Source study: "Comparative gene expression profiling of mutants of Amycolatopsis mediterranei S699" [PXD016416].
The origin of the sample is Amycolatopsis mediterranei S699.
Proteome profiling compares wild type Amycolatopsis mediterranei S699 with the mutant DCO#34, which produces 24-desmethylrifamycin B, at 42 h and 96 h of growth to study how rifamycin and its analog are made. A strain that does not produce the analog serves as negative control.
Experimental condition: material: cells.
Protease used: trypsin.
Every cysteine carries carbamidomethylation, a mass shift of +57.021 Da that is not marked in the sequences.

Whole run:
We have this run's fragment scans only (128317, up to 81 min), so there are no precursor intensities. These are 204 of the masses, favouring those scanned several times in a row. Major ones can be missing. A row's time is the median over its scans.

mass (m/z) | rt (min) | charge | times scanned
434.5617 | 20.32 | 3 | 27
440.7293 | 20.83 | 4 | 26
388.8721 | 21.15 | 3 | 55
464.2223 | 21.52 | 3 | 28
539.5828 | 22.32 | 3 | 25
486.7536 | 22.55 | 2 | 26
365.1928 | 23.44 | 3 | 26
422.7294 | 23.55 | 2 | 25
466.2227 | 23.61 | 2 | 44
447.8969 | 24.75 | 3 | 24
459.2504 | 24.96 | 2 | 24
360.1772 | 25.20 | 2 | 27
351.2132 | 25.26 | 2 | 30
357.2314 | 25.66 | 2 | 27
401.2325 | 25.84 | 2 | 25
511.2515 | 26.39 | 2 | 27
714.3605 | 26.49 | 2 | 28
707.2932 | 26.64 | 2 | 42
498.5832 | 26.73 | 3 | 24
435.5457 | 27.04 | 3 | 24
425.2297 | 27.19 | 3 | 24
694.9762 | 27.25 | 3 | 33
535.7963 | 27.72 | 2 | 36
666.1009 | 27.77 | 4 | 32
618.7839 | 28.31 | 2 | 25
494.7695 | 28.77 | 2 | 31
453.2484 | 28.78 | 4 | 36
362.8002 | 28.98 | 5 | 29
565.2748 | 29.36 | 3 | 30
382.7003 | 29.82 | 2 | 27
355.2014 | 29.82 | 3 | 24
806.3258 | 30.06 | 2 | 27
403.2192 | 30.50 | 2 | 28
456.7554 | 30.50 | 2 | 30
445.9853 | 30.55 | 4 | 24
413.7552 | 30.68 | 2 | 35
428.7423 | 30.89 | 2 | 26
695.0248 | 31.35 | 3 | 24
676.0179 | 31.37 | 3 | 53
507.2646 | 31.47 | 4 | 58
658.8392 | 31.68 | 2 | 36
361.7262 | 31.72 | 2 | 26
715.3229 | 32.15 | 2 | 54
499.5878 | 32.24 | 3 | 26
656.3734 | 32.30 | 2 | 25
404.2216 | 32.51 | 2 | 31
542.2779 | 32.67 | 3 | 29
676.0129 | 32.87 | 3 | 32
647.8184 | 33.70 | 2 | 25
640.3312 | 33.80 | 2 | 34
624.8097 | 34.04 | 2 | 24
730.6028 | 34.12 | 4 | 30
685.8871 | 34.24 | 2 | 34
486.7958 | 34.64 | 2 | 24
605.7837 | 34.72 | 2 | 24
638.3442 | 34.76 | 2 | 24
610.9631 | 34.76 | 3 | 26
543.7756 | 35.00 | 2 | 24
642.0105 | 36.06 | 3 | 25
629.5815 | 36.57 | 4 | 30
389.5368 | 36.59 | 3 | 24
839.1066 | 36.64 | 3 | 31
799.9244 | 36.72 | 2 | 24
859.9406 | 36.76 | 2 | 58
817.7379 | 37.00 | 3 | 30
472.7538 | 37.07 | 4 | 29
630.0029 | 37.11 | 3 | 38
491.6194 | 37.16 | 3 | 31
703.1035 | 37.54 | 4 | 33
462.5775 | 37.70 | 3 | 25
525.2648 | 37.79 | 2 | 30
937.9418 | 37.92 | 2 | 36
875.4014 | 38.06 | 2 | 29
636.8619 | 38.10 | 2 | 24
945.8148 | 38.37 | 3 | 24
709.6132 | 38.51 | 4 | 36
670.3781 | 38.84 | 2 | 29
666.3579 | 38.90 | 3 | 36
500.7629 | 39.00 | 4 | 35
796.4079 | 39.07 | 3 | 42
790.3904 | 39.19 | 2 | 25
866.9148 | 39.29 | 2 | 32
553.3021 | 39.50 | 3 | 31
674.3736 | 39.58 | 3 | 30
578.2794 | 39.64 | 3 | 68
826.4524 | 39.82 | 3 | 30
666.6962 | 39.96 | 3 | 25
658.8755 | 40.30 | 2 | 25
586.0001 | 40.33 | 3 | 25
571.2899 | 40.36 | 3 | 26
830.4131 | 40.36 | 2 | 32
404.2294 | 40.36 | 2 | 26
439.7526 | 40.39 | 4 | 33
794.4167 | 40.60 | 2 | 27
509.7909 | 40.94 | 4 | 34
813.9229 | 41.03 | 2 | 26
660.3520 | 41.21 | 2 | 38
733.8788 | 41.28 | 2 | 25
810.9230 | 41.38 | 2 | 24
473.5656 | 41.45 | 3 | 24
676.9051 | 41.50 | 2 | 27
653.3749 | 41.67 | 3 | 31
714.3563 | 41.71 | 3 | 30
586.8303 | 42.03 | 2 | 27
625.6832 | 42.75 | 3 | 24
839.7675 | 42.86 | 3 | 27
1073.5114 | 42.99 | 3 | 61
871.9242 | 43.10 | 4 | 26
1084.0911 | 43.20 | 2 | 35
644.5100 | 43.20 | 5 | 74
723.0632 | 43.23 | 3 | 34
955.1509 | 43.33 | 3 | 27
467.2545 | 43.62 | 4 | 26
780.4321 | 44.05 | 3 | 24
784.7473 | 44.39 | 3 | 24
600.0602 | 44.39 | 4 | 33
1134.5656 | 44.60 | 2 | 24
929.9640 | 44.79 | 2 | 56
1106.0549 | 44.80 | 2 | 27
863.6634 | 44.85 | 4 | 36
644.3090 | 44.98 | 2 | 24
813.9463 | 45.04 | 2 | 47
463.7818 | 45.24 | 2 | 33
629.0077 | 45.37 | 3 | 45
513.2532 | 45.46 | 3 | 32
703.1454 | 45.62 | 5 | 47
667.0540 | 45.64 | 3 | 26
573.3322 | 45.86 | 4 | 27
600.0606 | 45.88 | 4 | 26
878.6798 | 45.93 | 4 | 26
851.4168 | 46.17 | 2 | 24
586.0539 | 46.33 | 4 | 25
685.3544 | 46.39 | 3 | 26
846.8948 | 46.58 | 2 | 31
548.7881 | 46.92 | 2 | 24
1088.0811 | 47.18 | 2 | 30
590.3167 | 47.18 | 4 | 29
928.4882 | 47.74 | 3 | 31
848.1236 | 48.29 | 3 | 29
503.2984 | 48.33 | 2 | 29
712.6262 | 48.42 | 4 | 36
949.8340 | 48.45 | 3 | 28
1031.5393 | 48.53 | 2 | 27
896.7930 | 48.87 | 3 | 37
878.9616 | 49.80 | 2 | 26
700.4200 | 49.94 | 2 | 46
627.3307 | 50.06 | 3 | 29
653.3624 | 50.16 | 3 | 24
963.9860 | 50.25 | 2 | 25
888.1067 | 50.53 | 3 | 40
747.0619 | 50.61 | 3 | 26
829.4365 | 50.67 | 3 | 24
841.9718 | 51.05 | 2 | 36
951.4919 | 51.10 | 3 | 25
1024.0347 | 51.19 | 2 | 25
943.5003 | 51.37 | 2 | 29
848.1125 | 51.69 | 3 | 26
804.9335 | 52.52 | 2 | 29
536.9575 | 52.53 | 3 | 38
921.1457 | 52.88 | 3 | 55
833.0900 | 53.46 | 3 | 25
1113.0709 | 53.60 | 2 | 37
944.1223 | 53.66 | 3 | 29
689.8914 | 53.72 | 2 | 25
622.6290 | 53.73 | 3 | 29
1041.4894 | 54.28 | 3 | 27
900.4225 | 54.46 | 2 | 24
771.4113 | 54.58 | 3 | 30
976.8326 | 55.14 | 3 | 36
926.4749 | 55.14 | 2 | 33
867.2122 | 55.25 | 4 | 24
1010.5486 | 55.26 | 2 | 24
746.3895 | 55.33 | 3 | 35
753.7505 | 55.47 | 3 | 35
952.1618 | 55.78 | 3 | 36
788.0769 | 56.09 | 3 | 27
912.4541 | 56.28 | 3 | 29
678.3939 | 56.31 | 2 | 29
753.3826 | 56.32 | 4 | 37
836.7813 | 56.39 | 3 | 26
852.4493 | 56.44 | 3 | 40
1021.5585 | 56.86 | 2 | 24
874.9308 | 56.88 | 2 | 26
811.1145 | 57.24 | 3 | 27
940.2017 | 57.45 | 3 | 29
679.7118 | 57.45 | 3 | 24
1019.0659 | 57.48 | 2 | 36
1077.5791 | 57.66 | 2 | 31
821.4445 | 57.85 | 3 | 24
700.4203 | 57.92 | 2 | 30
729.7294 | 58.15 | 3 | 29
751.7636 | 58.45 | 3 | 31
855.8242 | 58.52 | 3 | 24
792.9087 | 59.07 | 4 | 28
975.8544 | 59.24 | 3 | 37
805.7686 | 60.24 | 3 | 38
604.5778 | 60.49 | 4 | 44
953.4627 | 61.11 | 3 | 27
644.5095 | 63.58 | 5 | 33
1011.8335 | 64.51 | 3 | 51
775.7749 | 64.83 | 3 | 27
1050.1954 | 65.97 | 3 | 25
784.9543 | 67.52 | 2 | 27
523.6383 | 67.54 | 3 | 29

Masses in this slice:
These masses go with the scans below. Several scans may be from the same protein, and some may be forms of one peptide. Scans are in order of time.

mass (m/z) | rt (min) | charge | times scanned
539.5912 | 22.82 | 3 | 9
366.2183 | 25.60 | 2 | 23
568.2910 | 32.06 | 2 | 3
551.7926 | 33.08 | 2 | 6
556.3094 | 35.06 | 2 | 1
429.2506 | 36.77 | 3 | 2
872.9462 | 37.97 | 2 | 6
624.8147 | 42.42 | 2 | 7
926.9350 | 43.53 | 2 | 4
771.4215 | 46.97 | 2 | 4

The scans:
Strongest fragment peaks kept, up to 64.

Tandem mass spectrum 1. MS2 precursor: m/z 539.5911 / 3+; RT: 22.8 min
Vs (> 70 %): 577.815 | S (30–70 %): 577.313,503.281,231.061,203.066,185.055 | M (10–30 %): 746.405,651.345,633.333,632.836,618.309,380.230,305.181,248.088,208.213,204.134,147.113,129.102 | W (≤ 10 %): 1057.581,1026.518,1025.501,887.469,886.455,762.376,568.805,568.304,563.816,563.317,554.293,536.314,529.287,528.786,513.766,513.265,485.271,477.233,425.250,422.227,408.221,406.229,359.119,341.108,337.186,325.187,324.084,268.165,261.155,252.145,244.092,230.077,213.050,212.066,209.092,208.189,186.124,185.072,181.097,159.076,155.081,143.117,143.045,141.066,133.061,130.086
Labelled peaks: -
Peptide candidates: no reliable match

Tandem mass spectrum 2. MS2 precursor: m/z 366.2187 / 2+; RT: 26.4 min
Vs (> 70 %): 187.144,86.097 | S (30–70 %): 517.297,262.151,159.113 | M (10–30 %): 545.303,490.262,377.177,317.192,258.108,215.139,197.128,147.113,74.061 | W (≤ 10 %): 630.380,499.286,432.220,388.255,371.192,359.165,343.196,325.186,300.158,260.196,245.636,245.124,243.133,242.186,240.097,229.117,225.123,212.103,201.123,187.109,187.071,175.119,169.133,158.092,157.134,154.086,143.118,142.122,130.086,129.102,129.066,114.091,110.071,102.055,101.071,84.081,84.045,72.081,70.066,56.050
Labelled peaks: 74.061 a1 | 84.045 Imm-E-18 | 84.081 Imm-K-17 | 86.097 Imm-L/I | 101.071 int GA-28 | 102.055 Imm-E | 129.066 int GA | 129.102 y1-18 | 130.086 y1-17 | 147.113 y1 | 187.071 int EG | 187.144 a2 | 197.128 b2-18 | 215.139 b2 | 225.123 int IE-18 | 240.097 int EGA-18 | 242.186 y2-18 | 243.133 int IE | 258.108 int EGA | 260.196 y2 | 371.192 int IEGA | 388.255 y4 | 499.286 y5-18 | 517.297 y5 | 630.380 y6
Peptide candidates:
1) TIEGAIK	leaning, 75%
2) TIEAGLK	doubtful, 20%
More than one sequence is compatible with the scan.
Source protein: Aromatic amino acid aminotransferase (pat, A0A9R0NQJ1), if the peptide is right

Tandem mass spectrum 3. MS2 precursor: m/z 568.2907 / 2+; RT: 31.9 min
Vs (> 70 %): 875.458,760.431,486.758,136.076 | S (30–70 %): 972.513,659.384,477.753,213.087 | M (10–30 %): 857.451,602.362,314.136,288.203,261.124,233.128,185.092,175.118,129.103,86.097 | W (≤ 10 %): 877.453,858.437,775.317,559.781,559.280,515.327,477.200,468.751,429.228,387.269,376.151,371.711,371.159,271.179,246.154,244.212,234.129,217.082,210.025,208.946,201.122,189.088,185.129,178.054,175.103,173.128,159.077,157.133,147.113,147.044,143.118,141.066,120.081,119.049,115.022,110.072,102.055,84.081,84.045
Labelled peaks: 84.045 Imm-Q-17 | 86.097 Imm-L/I | 136.076 Imm-Y | 141.066 int TG-18 | 159.077 int TG | 175.118 y1 | 185.092 int PD-28 | 189.088 int DT-28 | 213.087 int PD | 217.082 int DT | 233.128 a2 | 261.124 b2 | 271.179 y2-17 | 288.203 y2 | 314.136 int PDT | 371.159 int PDTG | 371.711 y7-18(2+) | 376.151 b3 | 387.269 y3 | 429.228 y8-18(2+) | 477.200 b4 | 477.753 y9-18(2+) | 486.758 y9(2+) | 515.327 y4 | 559.280 precursor-18(2+) | 559.781 precursor-17(2+) | 602.362 y5 | 659.384 y6 | 760.431 y7 | 857.451 y8-18 | 858.437 y8-17 | 875.458 y8 | 972.513 y9
Peptide candidates:
1) YPDTGSQVLR	confident, 99%
Source protein: Aromatic amino acid aminotransferase (pat, A0A9R0NQJ1)

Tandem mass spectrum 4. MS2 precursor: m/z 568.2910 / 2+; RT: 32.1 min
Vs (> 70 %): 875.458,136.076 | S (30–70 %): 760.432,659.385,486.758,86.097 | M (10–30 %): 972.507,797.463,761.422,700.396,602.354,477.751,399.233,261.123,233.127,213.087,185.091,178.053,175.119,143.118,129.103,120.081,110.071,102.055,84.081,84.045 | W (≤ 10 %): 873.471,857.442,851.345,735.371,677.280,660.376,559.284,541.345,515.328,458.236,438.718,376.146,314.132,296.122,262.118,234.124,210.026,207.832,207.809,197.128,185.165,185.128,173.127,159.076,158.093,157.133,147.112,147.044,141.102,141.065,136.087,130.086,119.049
Same precursor as scan 3 and at about the same time. Shared peaks include that scan's y1, y4, y5, y6, y7, y8, y9 and y9(2+).
Labelled peaks: 84.045 Imm-Q-17 | 86.097 Imm-L/I | 136.076 Imm-Y | 141.065 int TG-18 | 158.093 y1-17 | 159.076 int TG | 175.119 y1 | 185.091 int PD-28 | 213.087 int PD | 233.127 a2 | 261.123 b2 | 296.122 int PDT-18 | 314.132 int PDT | 376.146 b3 | 477.751 y9-18(2+) | 486.758 y9(2+) | 515.328 y4 | 559.284 precursor-18(2+) | 602.354 y5 | 659.385 y6 | 760.432 y7 | 857.442 y8-18 | 875.458 y8 | 972.507 y9
Peptide candidates:
1) YPDTGSQVLR	confident, 99%
Source protein: Aromatic amino acid aminotransferase (pat, A0A9R0NQJ1)

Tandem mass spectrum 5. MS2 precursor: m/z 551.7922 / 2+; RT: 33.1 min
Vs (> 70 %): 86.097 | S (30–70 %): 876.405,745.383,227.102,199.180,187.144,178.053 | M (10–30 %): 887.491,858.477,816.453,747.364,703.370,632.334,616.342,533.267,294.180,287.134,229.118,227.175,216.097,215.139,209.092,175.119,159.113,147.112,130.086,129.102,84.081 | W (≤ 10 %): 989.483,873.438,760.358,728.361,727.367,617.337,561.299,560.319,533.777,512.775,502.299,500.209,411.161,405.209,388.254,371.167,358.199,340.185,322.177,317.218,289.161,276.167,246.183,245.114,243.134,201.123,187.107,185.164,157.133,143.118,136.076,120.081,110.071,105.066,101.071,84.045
Labelled peaks: 84.045 Imm-E-18 | 86.097 Imm-L/I | 175.119 y1 | 199.180 a2 | 227.175 b2 | 276.167 y2 | 405.209 y3 | 533.267 y5 | 632.334 y6 | 747.364 y7 | 876.405 y8 | 989.483 y9
Peptide candidates:
1) LLEDVGAETR	confident, 99%
Source protein: Winged helix DNA-binding domain-containing protein (RAM_14215, A0A9R0NVE7)
Further peaks fit a co-eluting peptide: SQAIAAELSGR (2+, m/z 551.79): 216.097 b2 | 287.134 b3 | 561.299 y5 | 703.370 y7 | 816.453 y8 | 887.491 y9

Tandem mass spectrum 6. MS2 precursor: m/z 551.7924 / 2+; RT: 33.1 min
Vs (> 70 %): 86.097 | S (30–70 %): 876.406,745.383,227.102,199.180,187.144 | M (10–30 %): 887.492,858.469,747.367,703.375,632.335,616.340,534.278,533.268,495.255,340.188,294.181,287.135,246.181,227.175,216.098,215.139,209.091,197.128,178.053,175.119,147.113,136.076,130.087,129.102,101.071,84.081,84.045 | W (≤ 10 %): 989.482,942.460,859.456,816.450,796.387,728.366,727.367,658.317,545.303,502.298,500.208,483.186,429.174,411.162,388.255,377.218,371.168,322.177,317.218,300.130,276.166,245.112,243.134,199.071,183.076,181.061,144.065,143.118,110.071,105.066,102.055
Same precursor as scan 5 and at about the same time. Recurring here: scan 5's b2, y1, y2, y5, y6, y7, y8 and y9.
Labelled peaks: 84.045 Imm-E-18 | 86.097 Imm-L/I | 102.055 Imm-E | 175.119 y1 | 199.180 a2 | 227.175 b2 | 276.166 y2 | 495.255 y9(2+) | 533.268 y5 | 632.335 y6 | 747.367 y7 | 876.406 y8 | 989.482 y9
Peptide candidates:
1) LLEDVGAETR	confident, 99%
Source protein: Winged helix DNA-binding domain-containing protein (RAM_14215, A0A9R0NVE7)

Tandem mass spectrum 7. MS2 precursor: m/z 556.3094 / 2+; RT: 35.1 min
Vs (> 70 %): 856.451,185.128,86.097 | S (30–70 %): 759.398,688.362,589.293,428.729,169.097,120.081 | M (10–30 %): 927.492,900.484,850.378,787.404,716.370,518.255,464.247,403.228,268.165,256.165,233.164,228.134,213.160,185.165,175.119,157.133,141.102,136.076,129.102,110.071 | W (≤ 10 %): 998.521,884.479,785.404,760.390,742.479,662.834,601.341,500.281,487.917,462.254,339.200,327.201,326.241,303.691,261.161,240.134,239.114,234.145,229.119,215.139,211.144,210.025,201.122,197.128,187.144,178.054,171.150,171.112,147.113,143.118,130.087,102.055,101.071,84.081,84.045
Labelled peaks: 84.045 Imm-E-18 | 86.097 Imm-L/I | 102.055 Imm-E | 141.102 int AP-28 | 143.118 int AV-28 | 157.133 a2 | 169.097 int AP | 171.112 int AV | 175.119 y1 | 185.128 b2 | 201.122 int VE-28 | 229.119 int VE | 240.134 int AAP | 256.165 b3 | 268.165 int PAV | 339.200 int APAV | 403.228 y3 | 428.729 y8(2+) | 464.247 y9(2+) | 518.255 y4 | 589.293 y5 | 688.362 y6 | 759.398 y7 | 856.451 y8 | 927.492 y9 | 998.521 y10
Peptide candidates:
1) LAAPAVADVER	confident, 99%
Source protein: Winged helix DNA-binding domain-containing protein (RAM_14215, A0A9R0NVE7)
Further peaks fit a co-eluting peptide: IVLADAQVAGR (2+, m/z 556.83): 213.160 b2 | 326.241 b3 | 601.341 y6 | 716.370 y7 | 787.404 y8 | 900.484 y9

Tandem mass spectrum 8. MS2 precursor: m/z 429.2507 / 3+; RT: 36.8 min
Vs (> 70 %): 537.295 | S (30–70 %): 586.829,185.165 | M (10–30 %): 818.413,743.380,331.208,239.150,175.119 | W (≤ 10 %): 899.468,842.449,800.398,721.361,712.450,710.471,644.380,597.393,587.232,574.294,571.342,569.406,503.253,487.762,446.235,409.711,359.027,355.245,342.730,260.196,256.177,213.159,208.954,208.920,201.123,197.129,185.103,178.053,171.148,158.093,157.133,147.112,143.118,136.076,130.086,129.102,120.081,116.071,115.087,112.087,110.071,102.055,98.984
Labelled peaks: 112.087 Imm-R-17 | 120.081 Imm-F | 158.093 y1-17 | 175.119 y1 | 185.165 a2 | 213.159 b2 | 256.177 y2-18 | 331.208 y3 | 355.245 int VVR | 409.711 y8(2+) | 446.235 y4 | 487.762 y9(2+) | 503.253 y5 | 537.295 y10(2+) | 574.294 y6 | 586.829 y11(2+) | 712.450 b6 | 721.361 y7 | 800.398 y8-18 | 818.413 y8
Peptide candidates:
1) LVVRPFAGDGVR	confident, 99%
Source protein: Aromatic amino acid aminotransferase (pat, A0A9R0NQJ1)

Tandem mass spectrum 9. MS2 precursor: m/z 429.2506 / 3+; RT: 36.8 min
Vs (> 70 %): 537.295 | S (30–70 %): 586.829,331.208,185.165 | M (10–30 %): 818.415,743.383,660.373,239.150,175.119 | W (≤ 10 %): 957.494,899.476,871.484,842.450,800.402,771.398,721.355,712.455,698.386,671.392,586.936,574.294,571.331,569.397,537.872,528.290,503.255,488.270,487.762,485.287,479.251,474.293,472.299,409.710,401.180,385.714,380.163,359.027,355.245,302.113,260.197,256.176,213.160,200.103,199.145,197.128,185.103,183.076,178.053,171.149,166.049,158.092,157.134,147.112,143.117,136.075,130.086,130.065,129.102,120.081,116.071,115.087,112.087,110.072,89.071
The same precursor as scan 8 and at about the same time. The peaks in common include that scan's y5, y6, y7, y8, y8(2+), y9(2+), y10(2+) and y11(2+).
Labelled peaks: 112.087 Imm-R-17 | 120.081 Imm-F | 158.092 y1-17 | 171.149 int VV-28 | 175.119 y1 | 185.165 a2 | 199.145 int VV | 213.160 b2 | 256.176 y2-18 | 331.208 y3 | 355.245 int VVR | 409.710 y8(2+) | 479.251 y9-17(2+) | 487.762 y9(2+) | 503.255 y5 | 528.290 y10-18(2+) | 537.295 y10(2+) | 574.294 y6 | 586.829 y11(2+) | 712.455 b6 | 721.355 y7 | 800.402 y8-18 | 818.415 y8 | 957.494 y9-17
Peptide candidates:
1) LVVRPFAGDGVR	confident, 99%
Source protein: Aromatic amino acid aminotransferase (pat, A0A9R0NQJ1)

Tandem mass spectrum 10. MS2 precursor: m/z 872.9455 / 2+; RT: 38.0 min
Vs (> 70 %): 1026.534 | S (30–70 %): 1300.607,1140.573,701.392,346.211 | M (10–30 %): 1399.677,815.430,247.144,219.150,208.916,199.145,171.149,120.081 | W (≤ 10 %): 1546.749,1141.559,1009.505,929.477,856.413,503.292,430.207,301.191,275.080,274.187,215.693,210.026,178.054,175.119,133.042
Labelled peaks: 120.081 Imm-F | 133.042 Imm-C(cam) | 171.149 a2 | 175.119 y1 | 199.145 b2 | 219.150 int VF-28 | 247.144 int VF | 274.187 y2 | 275.080 int CN | 346.211 b3 | 503.292 y5 | 701.392 y7 | 815.430 y8 | 929.477 y9 | 1009.505 y10-17 | 1026.534 y10 | 1140.573 y11 | 1141.559 b10 | 1300.607 y12 | 1399.677 y13 | 1546.749 y14
Peptide candidates:
1) VVFVCNPNNPTGTAVR	confident, 99%
Source protein: Aromatic amino acid aminotransferase (pat, A0A9R0NQJ1)

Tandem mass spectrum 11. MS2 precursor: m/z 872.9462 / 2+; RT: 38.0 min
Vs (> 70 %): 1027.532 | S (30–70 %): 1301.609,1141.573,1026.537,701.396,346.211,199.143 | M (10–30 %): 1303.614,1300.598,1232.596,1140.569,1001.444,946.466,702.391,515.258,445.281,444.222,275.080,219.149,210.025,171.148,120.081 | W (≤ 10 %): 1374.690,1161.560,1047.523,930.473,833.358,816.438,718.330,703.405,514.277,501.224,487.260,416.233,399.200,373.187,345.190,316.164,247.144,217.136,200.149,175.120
The same precursor as scan 10 and at about the same time. Recurring here: scan 10's b2, b3, y1, y7, y10, y11 and y12.
Labelled peaks: 120.081 Imm-F | 171.148 a2 | 175.120 y1 | 199.143 b2 | 346.211 b3 | 445.281 b4 | 701.396 y7 | 1026.537 y10 | 1140.569 y11 | 1300.598 y12
Peptide candidates:
1) VVFVCNPNNPTGTAVR	fairly confident, 90%
Source protein: Aromatic amino acid aminotransferase (pat, A0A9R0NQJ1)

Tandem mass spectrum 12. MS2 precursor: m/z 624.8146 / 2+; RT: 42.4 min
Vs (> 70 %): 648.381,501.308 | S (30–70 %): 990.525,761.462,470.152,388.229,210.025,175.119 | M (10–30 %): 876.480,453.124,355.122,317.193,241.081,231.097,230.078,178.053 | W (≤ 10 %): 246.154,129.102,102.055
Labelled peaks: 102.055 a1 | 175.119 y1 | 230.078 int ND | 231.097 a2 | 241.081 b2-18 | 246.154 y2 | 317.193 y3 | 355.122 b3-18 | 388.229 y4 | 470.152 b4-18 | 501.308 y5 | 648.381 y6 | 761.462 y7 | 876.480 y8 | 990.525 y9
Peptide candidates:
1) EENDLFLAAAR	confident, 99%
Source protein: Aromatic amino acid aminotransferase (pat, A0A9R0NQJ1)

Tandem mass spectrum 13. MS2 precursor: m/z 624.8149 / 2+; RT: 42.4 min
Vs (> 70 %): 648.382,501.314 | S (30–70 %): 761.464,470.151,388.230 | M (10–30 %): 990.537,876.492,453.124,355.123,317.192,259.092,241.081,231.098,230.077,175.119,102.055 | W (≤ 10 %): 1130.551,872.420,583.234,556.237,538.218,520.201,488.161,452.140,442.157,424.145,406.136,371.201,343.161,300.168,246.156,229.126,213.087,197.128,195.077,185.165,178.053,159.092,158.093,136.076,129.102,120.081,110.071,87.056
The same precursor as scan 12 and at about the same time. The peaks in common include scan 12's y2, y3, y4, y5, y6, y7, y8 and y9.
Labelled peaks: 87.056 Imm-N | 102.055 a1 | 120.081 Imm-F | 158.093 y1-17 | 175.119 y1 | 229.126 y2-17 | 230.077 int ND | 231.098 a2 | 241.081 b2-18 | 246.156 y2 | 259.092 b2 | 300.168 y3-17 | 317.192 y3 | 343.161 int NDL | 355.123 b3-18 | 371.201 y4-17 | 388.230 y4 | 470.151 b4-18 | 488.161 b4 | 501.314 y5 | 583.234 b5-18 | 648.382 y6 | 761.464 y7 | 876.492 y8 | 990.537 y9
Peptide candidates:
1) EENDLFLAAAR	confident, 99%
Source protein: Aromatic amino acid aminotransferase (pat, A0A9R0NQJ1)

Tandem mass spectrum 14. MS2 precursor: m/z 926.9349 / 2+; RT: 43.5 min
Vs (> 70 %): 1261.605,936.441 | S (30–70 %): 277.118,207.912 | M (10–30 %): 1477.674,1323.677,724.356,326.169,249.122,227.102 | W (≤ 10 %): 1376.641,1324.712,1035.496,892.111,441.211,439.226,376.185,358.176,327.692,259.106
Labelled peaks: 227.102 int PE | 249.122 a2 | 259.106 b2-18 | 277.118 b2 | 326.169 int PEV | 358.176 b3-18 | 376.185 b3 | 439.226 y3 | 724.356 y6 | 936.441 y8 | 1035.496 y9 | 1261.605 y11 | 1376.641 y12 | 1477.674 y13
Peptide candidates:
1) EFVTDPEVPDGVEYTR	confident, 99%
Source protein: Aromatic amino acid aminotransferase (pat, A0A9R0NQJ1)

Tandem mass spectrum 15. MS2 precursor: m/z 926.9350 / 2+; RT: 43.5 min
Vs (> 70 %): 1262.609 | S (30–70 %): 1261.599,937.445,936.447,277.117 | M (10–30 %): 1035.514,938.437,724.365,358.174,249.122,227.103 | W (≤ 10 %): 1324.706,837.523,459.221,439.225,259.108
Same precursor as scan 14 and at about the same time. The peaks in common include that scan's b2, y3, y6, y8, y9 and y11.
Labelled peaks: 227.103 int PE | 249.122 a2 | 259.108 b2-18 | 277.117 b2 | 358.174 b3-18 | 439.225 y3 | 459.221 b4-18 | 724.365 y6 | 936.447 y8 | 937.445 y8 M+1 | 1035.514 y9 | 1261.599 y11
Peptide candidates:
1) EFVTDPEVPDGVEYTR	fairly confident, 90%
Source protein: Aromatic amino acid aminotransferase (pat, A0A9R0NQJ1)

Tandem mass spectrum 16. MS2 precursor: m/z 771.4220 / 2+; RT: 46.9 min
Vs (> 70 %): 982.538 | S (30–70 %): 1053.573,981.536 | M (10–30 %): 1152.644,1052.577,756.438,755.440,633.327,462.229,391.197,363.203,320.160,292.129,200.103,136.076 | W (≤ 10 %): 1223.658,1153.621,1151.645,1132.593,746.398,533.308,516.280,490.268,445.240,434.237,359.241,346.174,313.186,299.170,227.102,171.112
Labelled peaks: 136.076 Imm-Y | 292.129 int GYA | 320.160 b3 | 359.241 y3 | 363.203 a4 | 391.197 b4 | 434.237 y8-17(2+) | 490.268 b5 | 755.440 y7 | 981.536 y9 | 1052.577 y10 | 1151.645 y11
Peptide candidates:
1) VGYAVAPEPIADALR	fairly confident, 90%
Source protein: Aromatic amino acid aminotransferase (pat, A0A9R0NQJ1)

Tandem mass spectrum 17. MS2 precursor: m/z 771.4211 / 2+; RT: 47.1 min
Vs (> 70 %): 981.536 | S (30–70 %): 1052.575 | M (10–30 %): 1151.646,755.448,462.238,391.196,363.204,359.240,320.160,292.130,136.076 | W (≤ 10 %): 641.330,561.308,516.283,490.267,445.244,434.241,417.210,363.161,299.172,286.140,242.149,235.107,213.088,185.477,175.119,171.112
Same precursor as scan 16 and at about the same time. Recurring here: scan 16's b3, b4, b5, y3, y7, y9, y10 and y11.
Labelled peaks: 136.076 Imm-Y | 171.112 int AV | 175.119 y1 | 235.107 int YA | 242.149 int AVA | 292.130 int GYA | 320.160 b3 | 359.240 y3 | 363.204 a4 | 391.196 b4 | 490.267 b5 | 561.308 b6 | 755.448 y7 | 981.536 y9 | 1052.575 y10 | 1151.646 y11
Peptide candidates:
1) VGYAVAPEPIADALR	confident, 99%
Source protein: Aromatic amino acid aminotransferase (pat, A0A9R0NQJ1)

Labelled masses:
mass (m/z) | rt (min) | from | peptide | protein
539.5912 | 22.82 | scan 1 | unassigned | -
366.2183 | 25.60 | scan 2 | TIEGAIK (uncertain) | pat, if the peptide is right
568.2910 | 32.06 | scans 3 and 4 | YPDTGSQVLR | pat
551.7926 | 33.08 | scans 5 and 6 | LLEDVGAETR | Winged helix DNA-binding domain-containing protein (A0A9R0NVE7)
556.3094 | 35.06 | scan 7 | LAAPAVADVER | Winged helix DNA-binding domain-containing protein (A0A9R0NVE7)
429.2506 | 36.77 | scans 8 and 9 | LVVRPFAGDGVR | pat
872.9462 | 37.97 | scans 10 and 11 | VVFVCNPNNPTGTAVR | pat
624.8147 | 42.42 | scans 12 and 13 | EENDLFLAAAR | pat
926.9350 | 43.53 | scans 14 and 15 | EFVTDPEVPDGVEYTR | pat
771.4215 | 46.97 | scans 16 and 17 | VGYAVAPEPIADALR | pat

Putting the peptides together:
- Scans 3, 4, 8, 9, 10, 11, 12, 13, 14, 15, 16 and 17: 6 peptides of Aromatic amino acid aminotransferase (pat, A0A9R0NQJ1). These scans cover residues 55-64, 149-164, 189-204, 226-240, 319-330 and 337-347 of its 358 residues. Scan 2 may belong here too.
- Scans 5, 6 and 7: 2 peptides of Winged helix DNA-binding domain-containing protein (RAM_14215, A0A9R0NVE7). These scans cover residues 53-63 and 351-360 of its 393 residues.